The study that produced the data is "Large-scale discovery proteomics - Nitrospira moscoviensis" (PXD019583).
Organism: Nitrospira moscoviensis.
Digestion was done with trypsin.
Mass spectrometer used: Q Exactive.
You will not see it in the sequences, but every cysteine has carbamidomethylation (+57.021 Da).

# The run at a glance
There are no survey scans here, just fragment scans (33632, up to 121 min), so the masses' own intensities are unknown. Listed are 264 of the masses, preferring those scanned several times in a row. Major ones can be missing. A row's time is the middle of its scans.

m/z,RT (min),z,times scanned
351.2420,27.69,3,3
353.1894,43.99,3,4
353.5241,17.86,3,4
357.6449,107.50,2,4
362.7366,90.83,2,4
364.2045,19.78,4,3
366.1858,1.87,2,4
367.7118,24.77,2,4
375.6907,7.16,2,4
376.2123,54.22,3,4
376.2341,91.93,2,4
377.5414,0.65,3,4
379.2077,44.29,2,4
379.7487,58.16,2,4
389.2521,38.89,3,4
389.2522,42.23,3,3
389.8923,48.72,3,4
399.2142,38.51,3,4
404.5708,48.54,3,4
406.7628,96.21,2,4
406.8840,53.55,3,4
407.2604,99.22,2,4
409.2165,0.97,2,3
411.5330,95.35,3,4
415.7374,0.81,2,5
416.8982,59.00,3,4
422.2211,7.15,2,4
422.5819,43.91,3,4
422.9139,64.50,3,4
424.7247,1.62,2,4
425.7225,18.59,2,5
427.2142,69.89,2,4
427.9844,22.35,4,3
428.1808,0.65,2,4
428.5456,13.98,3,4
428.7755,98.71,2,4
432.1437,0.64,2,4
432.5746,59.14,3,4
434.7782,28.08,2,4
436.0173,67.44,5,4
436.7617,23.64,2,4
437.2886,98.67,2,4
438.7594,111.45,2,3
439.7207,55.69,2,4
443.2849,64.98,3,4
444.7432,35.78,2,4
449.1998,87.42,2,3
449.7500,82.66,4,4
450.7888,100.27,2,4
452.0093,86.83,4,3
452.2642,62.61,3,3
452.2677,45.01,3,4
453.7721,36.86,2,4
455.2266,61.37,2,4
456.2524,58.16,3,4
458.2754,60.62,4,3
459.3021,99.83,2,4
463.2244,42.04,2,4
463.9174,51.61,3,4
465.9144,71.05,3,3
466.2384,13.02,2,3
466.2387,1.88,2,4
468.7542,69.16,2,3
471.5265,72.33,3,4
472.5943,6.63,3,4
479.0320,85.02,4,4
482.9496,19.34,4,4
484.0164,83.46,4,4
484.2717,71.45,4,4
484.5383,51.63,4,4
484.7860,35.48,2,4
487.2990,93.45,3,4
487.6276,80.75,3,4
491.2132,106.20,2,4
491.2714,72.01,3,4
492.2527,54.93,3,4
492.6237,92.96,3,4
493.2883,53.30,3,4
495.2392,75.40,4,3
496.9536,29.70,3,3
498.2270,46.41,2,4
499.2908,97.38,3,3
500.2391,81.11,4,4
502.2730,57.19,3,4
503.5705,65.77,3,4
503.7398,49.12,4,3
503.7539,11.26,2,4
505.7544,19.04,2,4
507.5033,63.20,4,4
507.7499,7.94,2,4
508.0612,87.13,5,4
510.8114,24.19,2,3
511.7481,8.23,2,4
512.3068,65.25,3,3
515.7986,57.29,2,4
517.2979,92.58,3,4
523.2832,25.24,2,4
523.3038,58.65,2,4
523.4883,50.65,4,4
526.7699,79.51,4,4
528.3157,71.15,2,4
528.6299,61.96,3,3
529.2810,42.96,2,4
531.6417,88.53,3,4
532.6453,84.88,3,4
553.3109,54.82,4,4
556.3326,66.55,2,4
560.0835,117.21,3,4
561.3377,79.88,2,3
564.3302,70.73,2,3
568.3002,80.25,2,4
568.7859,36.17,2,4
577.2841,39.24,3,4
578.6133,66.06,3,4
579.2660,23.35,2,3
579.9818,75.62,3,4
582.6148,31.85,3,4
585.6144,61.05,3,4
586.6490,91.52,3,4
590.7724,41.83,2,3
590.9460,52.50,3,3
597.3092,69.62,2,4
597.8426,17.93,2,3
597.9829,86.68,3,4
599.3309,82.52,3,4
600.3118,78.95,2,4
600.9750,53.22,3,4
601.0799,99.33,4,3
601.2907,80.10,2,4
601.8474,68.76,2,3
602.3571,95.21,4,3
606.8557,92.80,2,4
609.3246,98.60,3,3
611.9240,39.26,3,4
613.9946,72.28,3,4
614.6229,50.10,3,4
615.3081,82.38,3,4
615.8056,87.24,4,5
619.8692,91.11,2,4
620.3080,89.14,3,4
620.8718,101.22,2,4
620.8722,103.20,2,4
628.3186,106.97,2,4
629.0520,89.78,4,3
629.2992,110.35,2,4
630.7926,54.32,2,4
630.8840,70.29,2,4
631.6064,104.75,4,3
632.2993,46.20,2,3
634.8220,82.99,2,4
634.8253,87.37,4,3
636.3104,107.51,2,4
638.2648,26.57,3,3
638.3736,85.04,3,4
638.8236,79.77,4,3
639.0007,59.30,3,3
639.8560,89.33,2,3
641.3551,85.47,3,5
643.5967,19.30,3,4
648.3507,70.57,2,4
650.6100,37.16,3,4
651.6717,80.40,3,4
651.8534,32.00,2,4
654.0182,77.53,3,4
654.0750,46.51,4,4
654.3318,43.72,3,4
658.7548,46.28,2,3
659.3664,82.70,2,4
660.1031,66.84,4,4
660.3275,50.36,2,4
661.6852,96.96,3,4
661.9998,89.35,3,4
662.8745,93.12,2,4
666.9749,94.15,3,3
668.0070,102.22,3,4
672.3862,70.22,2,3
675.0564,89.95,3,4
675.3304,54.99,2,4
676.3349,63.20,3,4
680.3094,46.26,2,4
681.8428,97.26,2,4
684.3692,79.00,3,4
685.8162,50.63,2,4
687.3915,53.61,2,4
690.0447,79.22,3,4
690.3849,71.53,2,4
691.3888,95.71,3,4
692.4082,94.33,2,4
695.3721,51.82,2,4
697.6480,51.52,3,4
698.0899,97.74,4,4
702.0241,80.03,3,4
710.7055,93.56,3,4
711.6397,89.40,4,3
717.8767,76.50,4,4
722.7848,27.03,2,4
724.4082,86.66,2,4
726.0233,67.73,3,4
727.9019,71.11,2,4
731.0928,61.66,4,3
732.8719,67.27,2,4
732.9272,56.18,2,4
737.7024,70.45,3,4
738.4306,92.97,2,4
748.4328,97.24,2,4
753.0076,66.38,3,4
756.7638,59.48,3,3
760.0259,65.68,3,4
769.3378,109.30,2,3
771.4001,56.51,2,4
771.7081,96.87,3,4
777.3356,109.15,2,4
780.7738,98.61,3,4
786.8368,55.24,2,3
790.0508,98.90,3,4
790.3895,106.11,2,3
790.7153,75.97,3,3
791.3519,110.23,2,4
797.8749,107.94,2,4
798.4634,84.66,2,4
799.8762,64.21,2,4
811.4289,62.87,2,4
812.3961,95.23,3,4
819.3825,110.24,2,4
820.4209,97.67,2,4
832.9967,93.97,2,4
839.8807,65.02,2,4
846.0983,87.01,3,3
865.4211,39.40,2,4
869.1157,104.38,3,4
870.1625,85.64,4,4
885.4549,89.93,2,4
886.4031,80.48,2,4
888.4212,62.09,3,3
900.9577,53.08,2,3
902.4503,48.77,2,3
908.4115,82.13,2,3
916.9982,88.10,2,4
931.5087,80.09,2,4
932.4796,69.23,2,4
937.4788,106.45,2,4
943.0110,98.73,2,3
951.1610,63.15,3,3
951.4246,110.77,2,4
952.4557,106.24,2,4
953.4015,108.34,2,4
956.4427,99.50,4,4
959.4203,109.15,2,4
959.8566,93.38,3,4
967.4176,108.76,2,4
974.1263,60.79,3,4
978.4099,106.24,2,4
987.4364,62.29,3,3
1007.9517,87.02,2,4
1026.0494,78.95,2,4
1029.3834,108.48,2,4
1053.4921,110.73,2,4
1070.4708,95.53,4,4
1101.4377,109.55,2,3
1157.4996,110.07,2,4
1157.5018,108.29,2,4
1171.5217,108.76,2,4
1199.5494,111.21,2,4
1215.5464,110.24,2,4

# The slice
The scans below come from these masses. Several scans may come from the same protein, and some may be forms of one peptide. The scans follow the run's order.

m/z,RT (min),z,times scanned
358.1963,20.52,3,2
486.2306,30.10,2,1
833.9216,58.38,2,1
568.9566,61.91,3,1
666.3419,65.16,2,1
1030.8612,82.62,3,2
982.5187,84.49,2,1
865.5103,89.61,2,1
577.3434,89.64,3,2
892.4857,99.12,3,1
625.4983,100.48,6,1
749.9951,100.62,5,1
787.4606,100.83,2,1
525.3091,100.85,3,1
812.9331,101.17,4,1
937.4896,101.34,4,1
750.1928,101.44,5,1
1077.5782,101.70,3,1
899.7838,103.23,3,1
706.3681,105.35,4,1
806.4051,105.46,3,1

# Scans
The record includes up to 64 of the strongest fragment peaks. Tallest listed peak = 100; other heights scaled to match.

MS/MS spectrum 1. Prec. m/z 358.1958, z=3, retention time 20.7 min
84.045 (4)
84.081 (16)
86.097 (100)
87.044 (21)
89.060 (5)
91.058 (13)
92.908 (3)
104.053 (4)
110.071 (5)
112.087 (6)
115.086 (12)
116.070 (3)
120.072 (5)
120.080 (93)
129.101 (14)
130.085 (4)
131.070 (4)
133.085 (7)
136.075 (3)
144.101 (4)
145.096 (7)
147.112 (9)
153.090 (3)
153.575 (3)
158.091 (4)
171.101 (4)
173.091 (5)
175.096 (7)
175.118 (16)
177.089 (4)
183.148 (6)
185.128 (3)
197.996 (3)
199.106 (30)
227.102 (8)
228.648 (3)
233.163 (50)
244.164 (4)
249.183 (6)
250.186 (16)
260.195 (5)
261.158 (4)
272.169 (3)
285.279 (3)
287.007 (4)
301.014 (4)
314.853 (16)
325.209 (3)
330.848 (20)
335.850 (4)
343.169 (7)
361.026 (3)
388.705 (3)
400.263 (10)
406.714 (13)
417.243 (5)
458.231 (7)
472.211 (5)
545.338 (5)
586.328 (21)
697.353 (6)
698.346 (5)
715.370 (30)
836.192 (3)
Peptide matches:
1. FIPEADRPK [99%]
Interpreted peaks:
| m/z | ion |
|---|---|
| 147.112 | y1 |
| 244.164 | y2 |
| 400.263 | y3 |
| 586.328 | y5 |
| 715.370 | y6 |
| 406.714 | y7^2 |
| 261.158 | b2 |
| 129.101 | y1-H2O |
| 130.085 | y1-NH3 |
| 697.353 | y6-H2O |
| 698.346 | y6-NH3 |
| 233.163 | a2 |
| 199.106 | internal PE-CO |
| 227.102 | internal PE |
| 343.169 | internal ADR |
| 472.211 | internal EADR |
| 84.045 | immonium E-H2O |
| 84.081 | immonium K-NH3 |
| 86.097 | immonium L/I |
| 112.087 | immonium R-NH3 |
| 120.080 | immonium F |

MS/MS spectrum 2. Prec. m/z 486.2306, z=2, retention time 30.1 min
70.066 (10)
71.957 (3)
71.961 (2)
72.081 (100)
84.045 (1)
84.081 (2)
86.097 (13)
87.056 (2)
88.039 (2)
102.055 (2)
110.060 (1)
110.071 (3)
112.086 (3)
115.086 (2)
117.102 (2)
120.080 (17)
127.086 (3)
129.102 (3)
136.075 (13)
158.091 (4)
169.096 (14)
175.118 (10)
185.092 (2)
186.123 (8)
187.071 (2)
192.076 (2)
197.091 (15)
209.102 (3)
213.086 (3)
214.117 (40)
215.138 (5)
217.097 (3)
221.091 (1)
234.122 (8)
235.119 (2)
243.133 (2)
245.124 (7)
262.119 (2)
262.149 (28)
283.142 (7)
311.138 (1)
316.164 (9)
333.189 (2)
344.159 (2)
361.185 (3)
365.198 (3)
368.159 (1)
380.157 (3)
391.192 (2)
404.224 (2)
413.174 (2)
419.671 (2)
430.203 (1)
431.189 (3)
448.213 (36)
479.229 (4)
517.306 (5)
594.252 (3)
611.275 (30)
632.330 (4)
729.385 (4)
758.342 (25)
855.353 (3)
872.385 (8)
Peptide matches:
1. VNFYGESR [99%]
Interpreted peaks:
| m/z | ion |
|---|---|
| 175.118 | y1 |
| 262.149 | y2 |
| 391.192 | y3 |
| 448.213 | y4 |
| 611.275 | y5 |
| 758.342 | y6 |
| 872.385 | y7 |
| 214.117 | b2 |
| 361.185 | b3 |
| 158.091 | y1-NH3 |
| 245.124 | y2-NH3 |
| 430.203 | y4-H2O |
| 431.189 | y4-NH3 |
| 594.252 | y5-NH3 |
| 855.353 | y7-NH3 |
| 197.091 | b2-NH3 |
| 344.159 | b3-NH3 |
| 186.123 | a2 |
| 333.189 | a3 |
| 187.071 | internal GE |
| 221.091 | internal YG |
| 234.122 | internal NF-CO |
| 262.119 | internal NF |
| 283.142 | internal FY-CO |
| 311.138 | internal FY |
| 368.159 | internal FYG |
| 72.081 | immonium V |
| 84.045 | immonium E-H2O |
| 87.056 | immonium N |
| 102.055 | immonium E |
| 112.086 | immonium R-NH3 |
| 120.080 | immonium F |
| 136.075 | immonium Y |
Apparently also in the isolation window: LEPDLASAR (2+, m/z 486.26): b2 243.133, y4 404.224, y5 517.306, y6 632.330, y7 729.385

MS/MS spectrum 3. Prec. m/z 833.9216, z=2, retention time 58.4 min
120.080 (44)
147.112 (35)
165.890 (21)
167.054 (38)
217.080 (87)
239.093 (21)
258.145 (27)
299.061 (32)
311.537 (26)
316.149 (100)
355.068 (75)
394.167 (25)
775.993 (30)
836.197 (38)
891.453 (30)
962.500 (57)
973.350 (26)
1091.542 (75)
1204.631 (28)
Peptide matches:
1. TDVFLEATRPDFQK [99%]
Interpreted peaks:
| m/z | ion |
|---|---|
| 147.112 | y1 |
| 962.500 | y8 |
| 1091.542 | y9 |
| 1204.631 | y10 |
| 217.080 | b2 |
| 316.149 | b3 |
| 258.145 | y2-NH3 |
| 120.080 | immonium F |

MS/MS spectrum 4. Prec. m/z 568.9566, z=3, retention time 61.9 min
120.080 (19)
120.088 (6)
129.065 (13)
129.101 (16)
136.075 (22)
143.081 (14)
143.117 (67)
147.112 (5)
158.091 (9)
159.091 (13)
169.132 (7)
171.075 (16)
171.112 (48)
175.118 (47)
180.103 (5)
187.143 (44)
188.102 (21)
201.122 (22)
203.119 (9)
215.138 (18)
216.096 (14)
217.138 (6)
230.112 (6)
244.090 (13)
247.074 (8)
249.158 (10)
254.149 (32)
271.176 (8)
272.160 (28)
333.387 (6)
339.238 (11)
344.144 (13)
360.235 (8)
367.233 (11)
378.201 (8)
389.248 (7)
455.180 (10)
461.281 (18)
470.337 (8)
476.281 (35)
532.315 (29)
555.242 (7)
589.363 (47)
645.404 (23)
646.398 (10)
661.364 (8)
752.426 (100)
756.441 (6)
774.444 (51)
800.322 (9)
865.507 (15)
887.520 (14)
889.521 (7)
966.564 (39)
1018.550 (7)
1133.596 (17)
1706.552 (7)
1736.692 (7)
Peptide matches:
1. NTQDIDMIELATGKR [99%]
Interpreted peaks:
| m/z | ion |
|---|---|
| 175.118 | y1 |
| 360.235 | y3 |
| 461.281 | y4 |
| 532.315 | y5 |
| 645.404 | y6 |
| 774.444 | y7 |
| 887.520 | y8 |
| 1133.596 | y10 |
| 216.096 | b2 |
| 158.091 | y1-NH3 |
| 756.441 | y7-H2O |
| 555.242 | b5-NH3 |
| 800.322 | b7-H2O |
| 188.102 | a2 |
| 230.112 | internal ATG |
| 344.144 | internal DID |
Apparently also in the isolation window: AVTLYLSTLR (2+, m/z 568.83): b2 171.112, b3 272.160, y3 389.248, y4 476.281, y5 589.363, y6 752.426, y7 865.507, y8 966.564

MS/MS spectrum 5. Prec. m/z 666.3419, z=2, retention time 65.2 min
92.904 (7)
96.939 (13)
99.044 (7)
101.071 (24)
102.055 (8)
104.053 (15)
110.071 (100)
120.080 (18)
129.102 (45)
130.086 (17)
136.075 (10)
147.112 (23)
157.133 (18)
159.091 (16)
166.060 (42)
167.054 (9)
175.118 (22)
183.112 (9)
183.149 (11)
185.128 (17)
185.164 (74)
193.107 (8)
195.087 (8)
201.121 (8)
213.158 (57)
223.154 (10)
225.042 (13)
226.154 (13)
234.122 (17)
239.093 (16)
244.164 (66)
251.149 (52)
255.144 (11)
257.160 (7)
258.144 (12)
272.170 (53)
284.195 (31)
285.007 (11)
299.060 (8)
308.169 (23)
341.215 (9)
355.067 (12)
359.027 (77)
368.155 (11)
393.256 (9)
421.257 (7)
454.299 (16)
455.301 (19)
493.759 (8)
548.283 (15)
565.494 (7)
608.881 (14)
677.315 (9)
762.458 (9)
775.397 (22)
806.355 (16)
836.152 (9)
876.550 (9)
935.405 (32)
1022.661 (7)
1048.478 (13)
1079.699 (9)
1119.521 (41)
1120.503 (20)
Peptide matches:
1. VIAIEEEFEPR [99%]
Interpreted peaks:
| m/z | ion |
|---|---|
| 175.118 | y1 |
| 272.170 | y2 |
| 548.283 | y4 |
| 677.315 | y5 |
| 806.355 | y6 |
| 935.405 | y7 |
| 1048.478 | y8 |
| 1119.521 | y9 |
| 213.158 | b2 |
| 284.195 | b3 |
| 255.144 | y2-NH3 |
| 185.164 | a2 |
| 102.055 | immonium E |
| 120.080 | immonium F |

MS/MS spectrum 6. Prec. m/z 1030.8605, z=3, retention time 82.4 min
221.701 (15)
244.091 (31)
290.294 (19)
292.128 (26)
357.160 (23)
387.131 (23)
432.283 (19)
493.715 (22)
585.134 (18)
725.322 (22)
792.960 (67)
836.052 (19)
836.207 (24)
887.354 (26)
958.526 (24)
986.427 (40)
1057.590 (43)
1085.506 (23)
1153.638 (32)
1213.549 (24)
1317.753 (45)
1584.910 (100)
Peptide matches:
1. VPCEGTVQDVQYQPGLFLVASRPDATIK isolated at M+2 [85%]
Interpreted peaks:
| m/z | ion |
|---|---|
| 432.283 | y4 |
| 958.526 | y9 |
| 1057.590 | y10 |
| 1317.753 | y12 |
| 1584.910 | y15 |
| 792.960 | y15^2 |
| 357.160 | b3 |
| 986.427 | b9 |
| 1085.506 | b10 |
| 1213.549 | b11 |
| 725.322 | b7-H2O |
| 244.091 | internal QD |
| 292.128 | internal QY |
| 387.131 | internal PCE |

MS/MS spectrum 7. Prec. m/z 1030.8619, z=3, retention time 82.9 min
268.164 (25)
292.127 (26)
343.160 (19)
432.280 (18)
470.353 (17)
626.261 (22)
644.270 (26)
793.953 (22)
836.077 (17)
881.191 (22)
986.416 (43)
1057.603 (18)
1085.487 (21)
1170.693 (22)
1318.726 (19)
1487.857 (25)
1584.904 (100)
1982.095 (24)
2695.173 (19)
Peptide matches:
1. VPCEGTVQDVQYQPGLFLVASRPDATIK isolated at M+2 [90%]
Interpreted peaks:
| m/z | ion |
|---|---|
| 432.280 | y4 |
| 1057.603 | y10 |
| 1170.693 | y11 |
| 1487.857 | y14 |
| 1584.904 | y15 |
| 644.270 | b6 |
| 986.416 | b9 |
| 1085.487 | b10 |
| 626.261 | b6-H2O |
| 268.164 | internal PGL |
| 292.127 | internal QY |
| 343.160 | internal VQD |

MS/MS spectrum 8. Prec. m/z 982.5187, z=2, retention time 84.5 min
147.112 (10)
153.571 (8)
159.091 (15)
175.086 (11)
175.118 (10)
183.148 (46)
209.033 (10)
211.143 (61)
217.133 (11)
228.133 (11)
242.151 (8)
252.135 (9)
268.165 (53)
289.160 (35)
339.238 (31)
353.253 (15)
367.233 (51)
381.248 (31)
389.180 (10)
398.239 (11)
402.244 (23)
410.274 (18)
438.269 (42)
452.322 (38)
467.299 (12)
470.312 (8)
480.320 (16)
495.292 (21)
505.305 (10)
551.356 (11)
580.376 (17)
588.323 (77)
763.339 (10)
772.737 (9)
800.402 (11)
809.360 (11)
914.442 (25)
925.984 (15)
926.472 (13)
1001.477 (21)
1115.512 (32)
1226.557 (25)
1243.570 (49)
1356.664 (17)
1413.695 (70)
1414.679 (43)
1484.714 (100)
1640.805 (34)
Peptide matches:
1. IPLGVAGIQNSGGPDWLGGR [99%]
Interpreted peaks:
| m/z | ion |
|---|---|
| 175.118 | y1 |
| 289.160 | y3 |
| 402.244 | y4 |
| 588.323 | y5 |
| 800.402 | y7 |
| 914.442 | y9 |
| 1001.477 | y10 |
| 1115.512 | y11 |
| 1243.570 | y12 |
| 1356.664 | y13 |
| 1413.695 | y14 |
| 1484.714 | y15 |
| 1640.805 | y17 |
| 925.984 | y19^2 |
| 211.143 | b2 |
| 381.248 | b4 |
| 480.320 | b5 |
| 551.356 | b6 |
| 1226.557 | y12-NH3 |
| 183.148 | a2 |
| 353.253 | a4 |
| 452.322 | a5 |
| 228.133 | internal GVA |
| 242.151 | internal IQ |
| 268.165 | internal PLG |
| 367.233 | internal PLGV |
| 438.269 | internal PLGVA |
| 495.292 | internal PLGVAG |
| 159.091 | immonium W |

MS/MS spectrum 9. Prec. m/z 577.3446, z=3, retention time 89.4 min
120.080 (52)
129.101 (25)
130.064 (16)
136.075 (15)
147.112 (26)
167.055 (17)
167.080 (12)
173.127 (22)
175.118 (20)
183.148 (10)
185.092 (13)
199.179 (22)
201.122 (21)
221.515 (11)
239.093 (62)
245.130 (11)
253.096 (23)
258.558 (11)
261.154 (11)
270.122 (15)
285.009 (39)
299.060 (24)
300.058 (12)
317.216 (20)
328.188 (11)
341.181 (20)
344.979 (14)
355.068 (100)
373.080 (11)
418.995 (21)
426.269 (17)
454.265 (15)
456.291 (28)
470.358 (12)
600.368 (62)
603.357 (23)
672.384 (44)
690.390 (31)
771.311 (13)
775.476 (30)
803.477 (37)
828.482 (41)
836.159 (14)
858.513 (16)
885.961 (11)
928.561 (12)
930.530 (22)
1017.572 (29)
Peptide matches:
1. RSLVFSLVDLPSVGIK [99%]
Interpreted peaks:
| m/z | ion |
|---|---|
| 147.112 | y1 |
| 317.216 | y3 |
| 600.368 | y6 |
| 828.482 | y8 |
| 456.291 | b4 |
| 603.357 | b5 |
| 690.390 | b6 |
| 803.477 | b7 |
| 1017.572 | b9 |
| 129.101 | y1-H2O |
| 672.384 | b6-H2O |
| 775.476 | a7 |
| 328.188 | internal LVD |
| 341.181 | internal PSVG |
| 454.265 | internal PSVGI |
| 120.080 | immonium F |

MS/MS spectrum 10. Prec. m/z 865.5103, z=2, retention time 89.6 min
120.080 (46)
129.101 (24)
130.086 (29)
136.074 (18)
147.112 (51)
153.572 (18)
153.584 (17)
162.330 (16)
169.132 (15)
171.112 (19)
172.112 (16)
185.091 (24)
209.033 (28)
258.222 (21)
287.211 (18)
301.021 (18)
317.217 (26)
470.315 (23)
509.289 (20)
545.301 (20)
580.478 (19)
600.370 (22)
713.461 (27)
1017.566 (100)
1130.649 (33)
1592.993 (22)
Same neutral mass as scan 9, at another charge and at about the same time. Recurring here: that scan's b9, y1, y3 and y6.
Peptide matches:
1. RSLVFSLVDLPSVGIK [90%]
Interpreted peaks:
| m/z | ion |
|---|---|
| 147.112 | y1 |
| 317.217 | y3 |
| 600.370 | y6 |
| 713.461 | y7 |
| 1017.566 | b9 |
| 509.289 | b9^2 |
| 1130.649 | b10 |
| 129.101 | y1-H2O |
| 130.086 | y1-NH3 |
| 171.112 | internal GI |
| 185.091 | internal PS |
| 120.080 | immonium F |

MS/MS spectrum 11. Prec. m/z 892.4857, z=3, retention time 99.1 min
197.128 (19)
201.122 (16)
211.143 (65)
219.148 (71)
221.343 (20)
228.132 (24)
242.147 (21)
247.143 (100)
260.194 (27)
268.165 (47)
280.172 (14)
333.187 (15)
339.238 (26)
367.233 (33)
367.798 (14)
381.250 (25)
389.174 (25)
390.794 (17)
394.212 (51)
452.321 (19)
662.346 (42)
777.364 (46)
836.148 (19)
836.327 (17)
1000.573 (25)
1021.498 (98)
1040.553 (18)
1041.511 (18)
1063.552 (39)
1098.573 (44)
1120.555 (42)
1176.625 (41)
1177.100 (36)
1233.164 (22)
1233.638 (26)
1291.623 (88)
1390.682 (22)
Compared with scan 8, this peptide measures about 711.41 Da heavier. The peaks in common include that scan's b2 and b4. Moved by the same mass: that scan's y3 to 1000.573 (y9 here).
Peptide matches:
1. IPLGVAGIQNSGGPDWLGGRIEEVLK [60%]
Interpreted peaks:
| m/z | ion |
|---|---|
| 260.194 | y2 |
| 1000.573 | y9 |
| 1098.573 | y21^2 |
| 1176.625 | y23^2 |
| 1233.164 | y24^2 |
| 211.143 | b2 |
| 381.250 | b4 |
Apparently also in the isolation window: VFFVGNVMIDSLEASR (2+, m/z 892.45): b2 247.143, y3 333.187, b3 394.212, y6 662.346, y9 1021.498, y12 1291.623

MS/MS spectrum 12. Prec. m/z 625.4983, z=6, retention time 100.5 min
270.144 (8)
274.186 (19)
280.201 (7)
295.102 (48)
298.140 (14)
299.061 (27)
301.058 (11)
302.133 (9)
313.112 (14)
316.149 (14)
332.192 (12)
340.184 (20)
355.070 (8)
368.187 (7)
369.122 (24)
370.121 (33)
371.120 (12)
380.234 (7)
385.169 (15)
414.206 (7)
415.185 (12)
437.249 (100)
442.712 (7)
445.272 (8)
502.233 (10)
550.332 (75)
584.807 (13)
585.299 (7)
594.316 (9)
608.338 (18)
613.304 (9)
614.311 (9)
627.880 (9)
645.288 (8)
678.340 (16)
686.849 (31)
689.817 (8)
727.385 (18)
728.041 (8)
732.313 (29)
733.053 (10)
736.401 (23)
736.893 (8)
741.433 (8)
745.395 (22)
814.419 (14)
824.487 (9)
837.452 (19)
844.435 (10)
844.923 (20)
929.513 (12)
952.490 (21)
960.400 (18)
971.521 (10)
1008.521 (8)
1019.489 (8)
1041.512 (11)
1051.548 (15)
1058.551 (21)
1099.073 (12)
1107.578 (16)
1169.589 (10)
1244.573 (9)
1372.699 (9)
Peptide matches:
1. GTNDKESPMPAIHKPPISLSLPELAAVDTWLYVR isolated at M+2 [90%]
Interpreted peaks:
| m/z | ion |
|---|---|
| 274.186 | y2 |
| 437.249 | y3 |
| 550.332 | y4 |
| 736.401 | y5 |
| 837.452 | y6 |
| 952.490 | y7 |
| 1051.548 | y8 |
| 929.513 | y25^3 |
| 645.288 | b6 |
| 732.313 | b7 |
| 415.185 | b8^2 |
| 960.400 | b9 |
| 689.817 | b13^2 |
| 1107.578 | b21^2 |
| 371.120 | b4-NH3 |
| 1099.073 | b21-NH3^2 |
| 298.140 | internal VDT-H2O |
| 316.149 | internal VDT |
| 340.184 | internal LPE |

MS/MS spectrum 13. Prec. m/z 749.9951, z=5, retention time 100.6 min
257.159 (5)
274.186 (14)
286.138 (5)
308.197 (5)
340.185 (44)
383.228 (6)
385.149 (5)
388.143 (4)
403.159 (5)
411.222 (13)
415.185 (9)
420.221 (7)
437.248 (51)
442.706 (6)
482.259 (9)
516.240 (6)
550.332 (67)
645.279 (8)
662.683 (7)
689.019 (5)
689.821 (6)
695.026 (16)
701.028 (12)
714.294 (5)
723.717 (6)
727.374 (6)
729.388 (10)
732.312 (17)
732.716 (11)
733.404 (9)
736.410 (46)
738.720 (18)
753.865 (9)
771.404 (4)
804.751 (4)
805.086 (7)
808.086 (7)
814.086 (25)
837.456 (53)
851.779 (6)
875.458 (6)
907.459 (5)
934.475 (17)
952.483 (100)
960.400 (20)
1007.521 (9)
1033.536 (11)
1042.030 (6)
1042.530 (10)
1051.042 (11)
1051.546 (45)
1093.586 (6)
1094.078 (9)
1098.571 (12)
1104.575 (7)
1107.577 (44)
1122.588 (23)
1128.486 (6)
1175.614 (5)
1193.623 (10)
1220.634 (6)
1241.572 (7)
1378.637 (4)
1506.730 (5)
Peptide matches:
1. GTNDKESPMPAIHKPPISLSLPELAAVDTWLYVR [99%]
Interpreted peaks:
| m/z | ion |
|---|---|
| 274.186 | y2 |
| 437.248 | y3 |
| 550.332 | y4 |
| 736.410 | y5 |
| 837.456 | y6 |
| 952.483 | y7 |
| 1051.546 | y8 |
| 1122.588 | y9 |
| 1193.623 | y10 |
| 388.143 | b4 |
| 516.240 | b5 |
| 645.279 | b6 |
| 732.312 | b7 |
| 415.185 | b8^2 |
| 960.400 | b9 |
| 1128.486 | b11 |
| 1241.572 | b12 |
| 1378.637 | b13 |
| 689.821 | b13^2 |
| 1506.730 | b14 |
| 753.865 | b14^2 |
| 907.459 | b17^2 |
| 1007.521 | b19^2 |
| 1051.042 | b20^2 |
| 701.028 | b20^3 |
| 1107.577 | b21^2 |
| 738.720 | b21^3 |
| 1220.634 | b23^2 |
| 814.086 | b23^3 |
| 851.779 | b24^3 |
| 875.458 | b25^3 |
| 257.159 | y2-NH3 |
| 420.221 | y3-NH3 |
| 934.475 | y7-H2O |
| 1033.536 | y8-H2O |
| 1104.575 | y9-H2O |
| 1175.614 | y10-H2O |
| 714.294 | b7-H2O |
| 1042.030 | b20-H2O^2 |
| 1042.530 | b20-NH3^2 |
| 1098.571 | b21-H2O^2 |
| 286.138 | internal AVD |
| 308.197 | internal PPI |
| 340.185 | internal LPE |
| 385.149 | internal DTW-H2O |
| 403.159 | internal DTW |
| 411.222 | internal PELA |
| 482.259 | internal PELAA |

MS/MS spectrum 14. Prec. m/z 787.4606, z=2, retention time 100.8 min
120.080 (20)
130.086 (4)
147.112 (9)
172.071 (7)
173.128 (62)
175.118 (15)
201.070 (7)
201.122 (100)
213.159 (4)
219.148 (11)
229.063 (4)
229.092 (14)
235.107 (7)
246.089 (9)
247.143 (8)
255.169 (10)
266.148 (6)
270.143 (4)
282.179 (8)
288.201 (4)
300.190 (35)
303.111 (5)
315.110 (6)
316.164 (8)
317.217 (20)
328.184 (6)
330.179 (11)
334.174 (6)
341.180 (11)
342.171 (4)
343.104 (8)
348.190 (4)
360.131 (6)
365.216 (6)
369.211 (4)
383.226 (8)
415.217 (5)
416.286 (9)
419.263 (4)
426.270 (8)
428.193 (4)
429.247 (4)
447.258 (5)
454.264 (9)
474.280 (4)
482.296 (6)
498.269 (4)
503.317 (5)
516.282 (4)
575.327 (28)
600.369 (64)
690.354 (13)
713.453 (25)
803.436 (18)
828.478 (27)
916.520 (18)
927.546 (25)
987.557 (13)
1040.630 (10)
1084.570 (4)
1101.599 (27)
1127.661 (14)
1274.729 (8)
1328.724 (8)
Relative to scan 10, this peptide measures about 156.10 Da lighter. Shared peaks include that scan's y1, y3, y6 and y7.
Peptide matches:
1. SLVFSLVDLPSVGIK [99%]
Interpreted peaks:
| m/z | ion |
|---|---|
| 147.112 | y1 |
| 317.217 | y3 |
| 416.286 | y4 |
| 503.317 | y5 |
| 600.369 | y6 |
| 713.453 | y7 |
| 828.478 | y8 |
| 927.546 | y9 |
| 1040.630 | y10 |
| 1127.661 | y11 |
| 1274.729 | y12 |
| 201.122 | b2 |
| 300.190 | b3 |
| 447.258 | b4 |
| 130.086 | y1-NH3 |
| 282.179 | b3-H2O |
| 429.247 | b4-H2O |
| 516.282 | b5-H2O |
| 173.128 | a2 |
| 419.263 | a4 |
| 213.159 | internal LV |
| 219.148 | internal VF-CO |
| 235.107 | internal FS |
| 247.143 | internal VF |
| 316.164 | internal VFS-H2O |
| 328.184 | internal LVD |
| 330.179 | internal FSL-H2O |
| 334.174 | internal VFS |
| 341.180 | internal PSVG |
| 348.190 | internal FSL |
| 415.217 | internal SLVD |
| 454.264 | internal PSVGI |
| 120.080 | immonium F |
Apparently also in the isolation window: MNGGINALLDTWIR (2+, m/z 787.41): y1 175.118, b2 246.089, y2 288.201, b3 303.111, b4 360.131, y3 474.280, y4 575.327, y5 690.354, y6 803.436, y7 916.520, y8 987.557, y9 1101.599, y12 1328.724

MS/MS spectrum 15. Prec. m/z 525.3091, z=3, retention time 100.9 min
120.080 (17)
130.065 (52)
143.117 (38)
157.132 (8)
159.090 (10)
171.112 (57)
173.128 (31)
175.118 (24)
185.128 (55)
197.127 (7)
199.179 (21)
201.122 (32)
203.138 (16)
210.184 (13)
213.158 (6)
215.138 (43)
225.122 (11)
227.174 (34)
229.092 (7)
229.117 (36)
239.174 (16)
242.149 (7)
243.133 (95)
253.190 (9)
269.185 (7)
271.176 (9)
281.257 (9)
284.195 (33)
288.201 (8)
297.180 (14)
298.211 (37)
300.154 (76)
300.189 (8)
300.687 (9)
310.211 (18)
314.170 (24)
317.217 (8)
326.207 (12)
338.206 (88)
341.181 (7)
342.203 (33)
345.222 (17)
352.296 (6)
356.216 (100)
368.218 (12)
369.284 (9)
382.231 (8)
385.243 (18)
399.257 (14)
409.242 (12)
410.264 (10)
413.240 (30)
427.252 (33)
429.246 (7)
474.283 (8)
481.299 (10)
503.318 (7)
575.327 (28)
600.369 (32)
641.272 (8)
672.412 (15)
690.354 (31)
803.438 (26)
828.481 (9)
The same neutral mass as scan 14, in a different charge state and at about the same time. Recurring here: that scan's b2, b3, y3, y5, y6 and y8.
Peptide matches:
1. SLVFSLVDLPSVGIK [90%]
Interpreted peaks:
| m/z | ion |
|---|---|
| 317.217 | y3 |
| 503.318 | y5 |
| 600.369 | y6 |
| 300.687 | y6^2 |
| 828.481 | y8 |
| 201.122 | b2 |
| 300.189 | b3 |
| 399.257 | y4-NH3 |
| 429.246 | b4-H2O |
| 173.128 | a2 |
| 120.080 | immonium F |
Apparently also in the isolation window: MNGGINALLDTWIR (3+, m/z 525.27): y1 175.118, y2 288.201, y3 474.283, y4 575.327, y5 690.354, y6 803.438

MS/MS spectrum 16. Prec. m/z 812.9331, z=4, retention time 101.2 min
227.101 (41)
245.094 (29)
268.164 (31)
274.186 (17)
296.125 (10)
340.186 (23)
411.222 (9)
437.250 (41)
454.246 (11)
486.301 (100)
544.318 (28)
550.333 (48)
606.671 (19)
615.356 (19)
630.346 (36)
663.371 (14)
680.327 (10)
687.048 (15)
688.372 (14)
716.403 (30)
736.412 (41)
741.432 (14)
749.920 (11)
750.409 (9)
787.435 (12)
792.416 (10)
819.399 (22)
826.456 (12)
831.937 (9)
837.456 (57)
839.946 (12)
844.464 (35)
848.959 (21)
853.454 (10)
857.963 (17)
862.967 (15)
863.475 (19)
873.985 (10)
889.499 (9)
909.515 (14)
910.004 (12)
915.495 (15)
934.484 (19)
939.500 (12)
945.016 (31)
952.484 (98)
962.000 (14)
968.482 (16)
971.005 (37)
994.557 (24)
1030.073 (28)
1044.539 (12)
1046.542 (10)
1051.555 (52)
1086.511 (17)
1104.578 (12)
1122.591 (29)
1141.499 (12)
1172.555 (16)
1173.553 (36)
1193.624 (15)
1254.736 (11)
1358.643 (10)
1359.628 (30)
Peptide matches:
1. ESPM[Oxidation]PAIHKPPISLSLPELAAVDTWLYVR isolated at M+2 [85%]
Interpreted peaks:
| m/z | ion |
|---|---|
| 274.186 | y2 |
| 437.250 | y3 |
| 550.333 | y4 |
| 736.412 | y5 |
| 837.456 | y6 |
| 952.484 | y7 |
| 1051.555 | y8 |
| 1122.591 | y9 |
| 1193.624 | y10 |
| 857.963 | b16^2 |
| 971.005 | b18^2 |
| 934.484 | y7-H2O |
| 1104.578 | y9-H2O |
| 296.125 | b3-H2O |
| 792.416 | b15-H2O^2 |
| 848.959 | b16-H2O^2 |
| 962.000 | b18-H2O^2 |
| 340.186 | internal LPE |
| 411.222 | internal PELA |

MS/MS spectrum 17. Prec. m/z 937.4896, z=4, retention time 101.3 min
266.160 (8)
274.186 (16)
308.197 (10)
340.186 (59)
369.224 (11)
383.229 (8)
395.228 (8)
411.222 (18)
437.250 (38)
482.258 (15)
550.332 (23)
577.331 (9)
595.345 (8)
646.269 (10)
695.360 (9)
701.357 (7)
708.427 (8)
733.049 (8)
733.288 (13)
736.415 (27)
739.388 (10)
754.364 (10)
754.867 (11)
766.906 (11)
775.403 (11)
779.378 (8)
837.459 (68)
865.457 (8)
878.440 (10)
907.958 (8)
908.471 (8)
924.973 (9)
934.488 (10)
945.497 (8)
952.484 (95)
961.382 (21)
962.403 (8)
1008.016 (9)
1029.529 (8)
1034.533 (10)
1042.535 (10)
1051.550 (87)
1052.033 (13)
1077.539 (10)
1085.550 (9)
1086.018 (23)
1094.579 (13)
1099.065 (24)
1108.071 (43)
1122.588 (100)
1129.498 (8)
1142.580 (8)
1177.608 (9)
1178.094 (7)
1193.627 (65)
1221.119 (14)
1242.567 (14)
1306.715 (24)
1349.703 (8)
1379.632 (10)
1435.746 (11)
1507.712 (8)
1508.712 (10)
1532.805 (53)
Against scan 13, this peptide measures about 0.99 Da heavier. Recurring here: scan 13's y3, y4, y5, y6, y7, y8, y9 and y10. Shifted by that mass: that scan's b6 to 646.269, b7 to 733.288, b9 to 961.382, b12 to 1242.567, b13 to 1379.632.
Peptide matches:
1. GTN[Deamidated]DKESPMPAIHKPPISLSLPELAAVDTWLYVR [90%]
Interpreted peaks:
| m/z | ion |
|---|---|
| 274.186 | y2 |
| 437.250 | y3 |
| 550.332 | y4 |
| 736.415 | y5 |
| 837.459 | y6 |
| 952.484 | y7 |
| 1051.550 | y8 |
| 1122.588 | y9 |
| 1193.627 | y10 |
| 1306.715 | y11 |
| 1435.746 | y12 |
| 1532.805 | y13 |
| 766.906 | y13^2 |
| 646.269 | b6 |
| 733.288 | b7 |
| 961.382 | b9 |
| 1242.567 | b12 |
| 1379.632 | b13 |
| 1507.712 | b14 |
| 754.364 | b14^2 |
| 907.958 | b17^2 |
| 1008.016 | b19^2 |
| 701.357 | b20^3 |
| 1108.071 | b21^2 |
| 1221.119 | b23^2 |
| 934.488 | y7-H2O |
| 1034.533 | y8-NH3 |
| 1042.535 | b20-H2O^2 |
| 1099.065 | b21-H2O^2 |
| 266.160 | internal HK |
| 308.197 | internal PPI |
| 340.186 | internal LPE |
| 395.228 | internal PPIS |
| 411.222 | internal PELA |
| 482.258 | internal PELAA |
| 595.345 | internal PPISLS |
| 754.867 | b14^2 M+1 |
| 1508.712 | b14 M+1 |

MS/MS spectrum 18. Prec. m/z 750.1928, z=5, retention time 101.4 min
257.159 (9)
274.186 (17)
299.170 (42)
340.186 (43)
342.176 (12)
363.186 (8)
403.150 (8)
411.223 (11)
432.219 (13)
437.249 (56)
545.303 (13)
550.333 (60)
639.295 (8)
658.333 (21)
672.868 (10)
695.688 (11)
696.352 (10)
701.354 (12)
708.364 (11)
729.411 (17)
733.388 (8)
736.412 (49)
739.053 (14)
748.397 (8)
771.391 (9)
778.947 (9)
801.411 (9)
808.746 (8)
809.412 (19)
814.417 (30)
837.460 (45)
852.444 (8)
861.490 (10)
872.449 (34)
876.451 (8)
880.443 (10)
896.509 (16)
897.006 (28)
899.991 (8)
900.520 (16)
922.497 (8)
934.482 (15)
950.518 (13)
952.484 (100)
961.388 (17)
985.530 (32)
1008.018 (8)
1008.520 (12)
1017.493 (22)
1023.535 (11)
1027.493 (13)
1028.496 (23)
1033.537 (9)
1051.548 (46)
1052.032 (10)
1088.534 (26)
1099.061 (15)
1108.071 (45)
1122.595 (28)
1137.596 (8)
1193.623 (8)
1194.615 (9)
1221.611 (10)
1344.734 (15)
The same neutral mass as scan 17, at another charge and at about the same time. Recurring here: scan 17's y3, y4, y5, y6, y7, y8, y9 and y10.
Peptide matches:
1. GTN[Deamidated]DKESPMPAIHKPPISLSLPELAAVDTWLYVR [75%]
Interpreted peaks:
| m/z | ion |
|---|---|
| 274.186 | y2 |
| 437.249 | y3 |
| 550.333 | y4 |
| 736.412 | y5 |
| 837.460 | y6 |
| 952.484 | y7 |
| 1051.548 | y8 |
| 1122.595 | y9 |
| 1193.623 | y10 |
| 961.388 | b9 |
| 1008.018 | b19^2 |
| 701.354 | b20^3 |
| 1108.071 | b21^2 |
| 739.053 | b21^3 |
| 814.417 | b23^3 |
| 257.159 | y2-NH3 |
| 934.482 | y7-H2O |
| 1033.537 | y8-H2O |
| 1099.061 | b21-H2O^2 |
| 340.186 | internal LPE |
| 411.223 | internal PELA |
| 1008.520 | b19^2 M+1 |

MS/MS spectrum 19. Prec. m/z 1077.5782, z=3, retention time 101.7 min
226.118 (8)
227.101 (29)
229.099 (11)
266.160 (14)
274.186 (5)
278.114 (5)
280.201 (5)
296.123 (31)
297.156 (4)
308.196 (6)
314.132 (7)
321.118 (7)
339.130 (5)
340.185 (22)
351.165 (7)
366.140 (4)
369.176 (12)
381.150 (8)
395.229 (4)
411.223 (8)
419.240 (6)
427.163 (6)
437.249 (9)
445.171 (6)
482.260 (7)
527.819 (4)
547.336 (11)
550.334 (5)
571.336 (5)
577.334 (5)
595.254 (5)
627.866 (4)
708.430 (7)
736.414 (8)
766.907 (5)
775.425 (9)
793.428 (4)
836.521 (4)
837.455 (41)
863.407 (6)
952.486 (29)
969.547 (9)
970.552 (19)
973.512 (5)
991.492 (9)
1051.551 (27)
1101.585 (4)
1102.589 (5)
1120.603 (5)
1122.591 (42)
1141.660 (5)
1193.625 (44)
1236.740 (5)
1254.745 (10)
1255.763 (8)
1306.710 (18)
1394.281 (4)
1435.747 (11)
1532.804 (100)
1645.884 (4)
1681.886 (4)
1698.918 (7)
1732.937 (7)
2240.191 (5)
Compared with scan 13, this peptide measures about 515.23 Da lighter. Recurring here: scan 13's y3, y4, y5, y6, y7, y8, y9 and y10. Shifted by that mass, divided by the ion's charge: scan 13's b9 to 445.171 (b4 here), b13 to 863.407 (b8 here), b14 to 991.492 (b9 here), b20^2 to 793.428 (b15^2 here).
Peptide matches:
1. ESPMPAIHKPPISLSLPELAAVDTWLYVR [99%]
Interpreted peaks:
| m/z | ion |
|---|---|
| 274.186 | y2 |
| 437.249 | y3 |
| 550.334 | y4 |
| 736.414 | y5 |
| 837.455 | y6 |
| 419.240 | y6^2 |
| 952.486 | y7 |
| 1051.551 | y8 |
| 1122.591 | y9 |
| 1193.625 | y10 |
| 1306.710 | y11 |
| 1435.747 | y12 |
| 1532.804 | y13 |
| 766.907 | y13^2 |
| 1645.884 | y14 |
| 1732.937 | y15 |
| 2240.191 | y20 |
| 1120.603 | y20^2 |
| 314.132 | b3 |
| 445.171 | b4 |
| 863.407 | b8 |
| 991.492 | b9 |
| 793.428 | b15^2 |
| 1698.918 | b16 |
| 296.123 | b3-H2O |
| 427.163 | b4-H2O |
| 595.254 | b6-H2O |
| 1681.886 | b16-NH3 |
| 227.101 | internal PE |
| 229.099 | internal PM |
| 266.160 | internal HK |
| 308.196 | internal PPI |
| 340.185 | internal LPE |
| 395.229 | internal PPIS |
| 411.223 | internal PELA |
| 482.260 | internal PELAA |
| 547.336 | internal PAIHK |

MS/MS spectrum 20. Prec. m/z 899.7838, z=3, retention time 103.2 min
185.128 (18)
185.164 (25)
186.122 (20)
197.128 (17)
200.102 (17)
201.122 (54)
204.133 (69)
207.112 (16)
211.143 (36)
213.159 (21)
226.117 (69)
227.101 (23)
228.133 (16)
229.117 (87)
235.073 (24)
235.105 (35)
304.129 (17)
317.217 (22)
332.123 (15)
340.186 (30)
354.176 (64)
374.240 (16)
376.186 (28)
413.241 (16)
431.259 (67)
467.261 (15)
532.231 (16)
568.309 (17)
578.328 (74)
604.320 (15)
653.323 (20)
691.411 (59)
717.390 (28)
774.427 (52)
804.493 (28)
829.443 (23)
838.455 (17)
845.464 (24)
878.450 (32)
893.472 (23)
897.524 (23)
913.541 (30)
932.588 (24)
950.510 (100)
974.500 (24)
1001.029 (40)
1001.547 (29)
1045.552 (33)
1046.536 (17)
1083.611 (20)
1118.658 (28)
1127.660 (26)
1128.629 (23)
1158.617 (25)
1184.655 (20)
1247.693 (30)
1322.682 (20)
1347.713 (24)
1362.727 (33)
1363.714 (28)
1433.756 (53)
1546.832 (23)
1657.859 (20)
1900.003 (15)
Peptide matches:
1. LDFSSM[Oxidation]TPQQLADEGEKIIFGGIGK [99%]
Interpreted peaks:
| m/z | ion |
|---|---|
| 204.133 | y2 |
| 317.217 | y3 |
| 374.240 | y4 |
| 431.259 | y5 |
| 578.328 | y6 |
| 691.411 | y7 |
| 804.493 | y8 |
| 932.588 | y9 |
| 1118.658 | y11 |
| 1247.693 | y12 |
| 1362.727 | y13 |
| 1433.756 | y14 |
| 717.390 | y14^2 |
| 1546.832 | y15 |
| 1900.003 | y18 |
| 950.510 | y18^2 |
| 1001.029 | y19^2 |
| 229.117 | b2 |
| 376.186 | b3 |
| 186.122 | y2-H2O |
| 1657.859 | y16-NH3 |
| 829.443 | y16-NH3^2 |
| 893.472 | y17-NH3^2 |
| 201.122 | a2 |
| 878.450 | precursor-CH4SO^3 |
| 185.128 | internal LA |
| 207.112 | internal FS-CO |
| 226.117 | internal PQ |
| 228.133 | internal GGI |
| 235.073 | internal SM[Oxidation] |
| 235.105 | internal FS |
| 354.176 | internal PQQ |
| 467.261 | internal PQQL |
| 653.323 | internal PQQLAD |

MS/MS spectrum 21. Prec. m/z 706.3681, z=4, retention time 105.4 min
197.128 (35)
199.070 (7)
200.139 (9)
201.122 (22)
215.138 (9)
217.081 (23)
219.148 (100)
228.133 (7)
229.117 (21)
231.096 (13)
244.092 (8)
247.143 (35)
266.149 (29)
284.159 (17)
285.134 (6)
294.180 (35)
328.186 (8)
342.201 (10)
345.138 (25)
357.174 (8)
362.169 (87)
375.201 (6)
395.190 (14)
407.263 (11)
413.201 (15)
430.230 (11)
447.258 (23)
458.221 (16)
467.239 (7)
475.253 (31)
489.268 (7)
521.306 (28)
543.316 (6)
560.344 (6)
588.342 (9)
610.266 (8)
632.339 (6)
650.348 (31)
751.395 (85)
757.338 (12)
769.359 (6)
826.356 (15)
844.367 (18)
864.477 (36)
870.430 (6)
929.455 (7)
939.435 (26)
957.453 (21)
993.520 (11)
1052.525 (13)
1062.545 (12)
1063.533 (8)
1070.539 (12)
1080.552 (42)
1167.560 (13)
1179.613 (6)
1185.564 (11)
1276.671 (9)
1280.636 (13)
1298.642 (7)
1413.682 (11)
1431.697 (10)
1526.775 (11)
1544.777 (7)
Peptide matches: unknown

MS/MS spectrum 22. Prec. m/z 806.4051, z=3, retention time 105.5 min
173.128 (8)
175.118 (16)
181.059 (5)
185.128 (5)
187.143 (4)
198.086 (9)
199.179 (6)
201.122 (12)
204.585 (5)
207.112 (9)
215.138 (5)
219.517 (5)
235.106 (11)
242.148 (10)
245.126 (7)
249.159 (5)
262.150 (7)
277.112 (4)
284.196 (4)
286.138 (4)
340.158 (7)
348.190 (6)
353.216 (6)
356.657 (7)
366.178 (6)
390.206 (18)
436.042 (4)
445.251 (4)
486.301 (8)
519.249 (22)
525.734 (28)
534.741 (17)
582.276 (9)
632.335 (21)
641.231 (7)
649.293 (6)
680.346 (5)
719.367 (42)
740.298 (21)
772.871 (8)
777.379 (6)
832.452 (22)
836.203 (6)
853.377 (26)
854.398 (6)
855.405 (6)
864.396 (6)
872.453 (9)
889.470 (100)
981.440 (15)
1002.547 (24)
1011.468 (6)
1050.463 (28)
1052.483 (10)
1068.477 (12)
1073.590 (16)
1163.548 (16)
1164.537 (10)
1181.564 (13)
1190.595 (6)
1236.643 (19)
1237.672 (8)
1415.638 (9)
Peptide matches:
1. DLHDCVLQSLYAIGLSLEQSR [99%]
Interpreted peaks:
| m/z | ion |
|---|---|
| 175.118 | y1 |
| 262.150 | y2 |
| 390.206 | y3 |
| 519.249 | y4 |
| 632.335 | y5 |
| 719.367 | y6 |
| 832.452 | y7 |
| 889.470 | y8 |
| 1002.547 | y9 |
| 1073.590 | y10 |
| 1236.643 | y11 |
| 366.178 | b3 |
| 641.231 | b5 |
| 740.298 | b6 |
| 853.377 | b7 |
| 981.440 | b8 |
| 1068.477 | b9 |
| 534.741 | b9^2 |
| 1181.564 | b10 |
| 1415.638 | b12 |
| 245.126 | y2-NH3 |
| 872.453 | y8-NH3 |
| 1050.463 | b9-H2O |
| 525.734 | b9-H2O^2 |
| 1163.548 | b10-H2O |
| 1164.537 | b10-NH3 |
| 582.276 | b10-H2O^2 |
| 201.122 | a2 |
| 185.128 | internal AI |
| 207.112 | internal YA-CO |
| 235.106 | internal YA |
| 242.148 | internal LQ |
| 284.196 | internal IGL |
| 348.190 | internal LYA |

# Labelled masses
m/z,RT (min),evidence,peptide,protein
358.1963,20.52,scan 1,FIPEADRPK,Putative dihem cytochrome c (A0A0K2GGR8)
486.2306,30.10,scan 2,VNFYGESR,Putative dihem cytochrome c (A0A0K2GGR8)
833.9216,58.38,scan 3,TDVFLEATRPDFQK,tolB
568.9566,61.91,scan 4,NTQDIDMIELATGKR,tolB
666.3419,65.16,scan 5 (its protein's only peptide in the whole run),VIAIEEEFEPR,psd (rests on one peptide)
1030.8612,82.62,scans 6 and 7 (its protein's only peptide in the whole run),VPCEGTVQDVQYQPGLFLVASRPDATIK isolated at M+2,psd (rests on one peptide)
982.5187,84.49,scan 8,IPLGVAGIQNSGGPDWLGGR,tolB
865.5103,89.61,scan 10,RSLVFSLVDLPSVGIK,tolB
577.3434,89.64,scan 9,RSLVFSLVDLPSVGIK,tolB
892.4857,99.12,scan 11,IPLGVAGIQNSGGPDWLGGRIEEVLK (uncertain),"tolB, if the peptide is right"
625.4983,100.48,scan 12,GTNDKESPMPAIHKPPISLSLPELAAVDTWLYVR isolated at M+2,Putative dihem cytochrome c (A0A0K2GGR8)
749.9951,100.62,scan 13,GTNDKESPMPAIHKPPISLSLPELAAVDTWLYVR,Putative dihem cytochrome c (A0A0K2GGR8)
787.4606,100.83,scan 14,SLVFSLVDLPSVGIK,tolB
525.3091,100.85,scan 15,SLVFSLVDLPSVGIK,tolB
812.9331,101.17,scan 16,ESPM[Oxidation]PAIHKPPISLSLPELAAVDTWLYVR isolated at M+2,Putative dihem cytochrome c (A0A0K2GGR8)
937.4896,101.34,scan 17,GTN[Deamidated]DKESPMPAIHKPPISLSLPELAAVDTWLYVR,Putative dihem cytochrome c (A0A0K2GGR8)
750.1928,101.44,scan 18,GTN[Deamidated]DKESPMPAIHKPPISLSLPELAAVDTWLYVR (uncertain),"Putative dihem cytochrome c (A0A0K2GGR8), if the peptide is right"
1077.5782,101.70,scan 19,ESPMPAIHKPPISLSLPELAAVDTWLYVR,Putative dihem cytochrome c (A0A0K2GGR8)
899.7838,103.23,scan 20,LDFSSM[Oxidation]TPQQLADEGEKIIFGGIGK,Putative dihem cytochrome c (A0A0K2GGR8)
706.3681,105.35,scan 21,unlabelled,-
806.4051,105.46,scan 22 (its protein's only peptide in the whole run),DLHDCVLQSLYAIGLSLEQSR,histidine kinase (A0A0K2G7L0) (rests on one peptide)

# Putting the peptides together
- Scans 1, 2, 12, 13, 16, 17, 19 and 20: 5 peptides of Putative dihem cytochrome c (NITMOv2_3642, A0A0K2GGR8). These scans cover residues 62-69, 130-154, 249-282 and 300-308 of its 437 residues. Scan 18 may belong here too.
- Scans 3, 4, 8, 9, 10, 14 and 15: 5 peptides of Protein TolB (tolB, A0A0K2GGW8). These scans cover residues 26-59, 70-85 and 232-246 of its 442 residues. Scan 11 may belong here too.
- Scans 5, 6 and 7: 2 peptides of Phosphatidylserine decarboxylase proenzyme (psd, A0A0K2G8J0). These scans cover residues 73-83 and 106-133 of its 216 residues.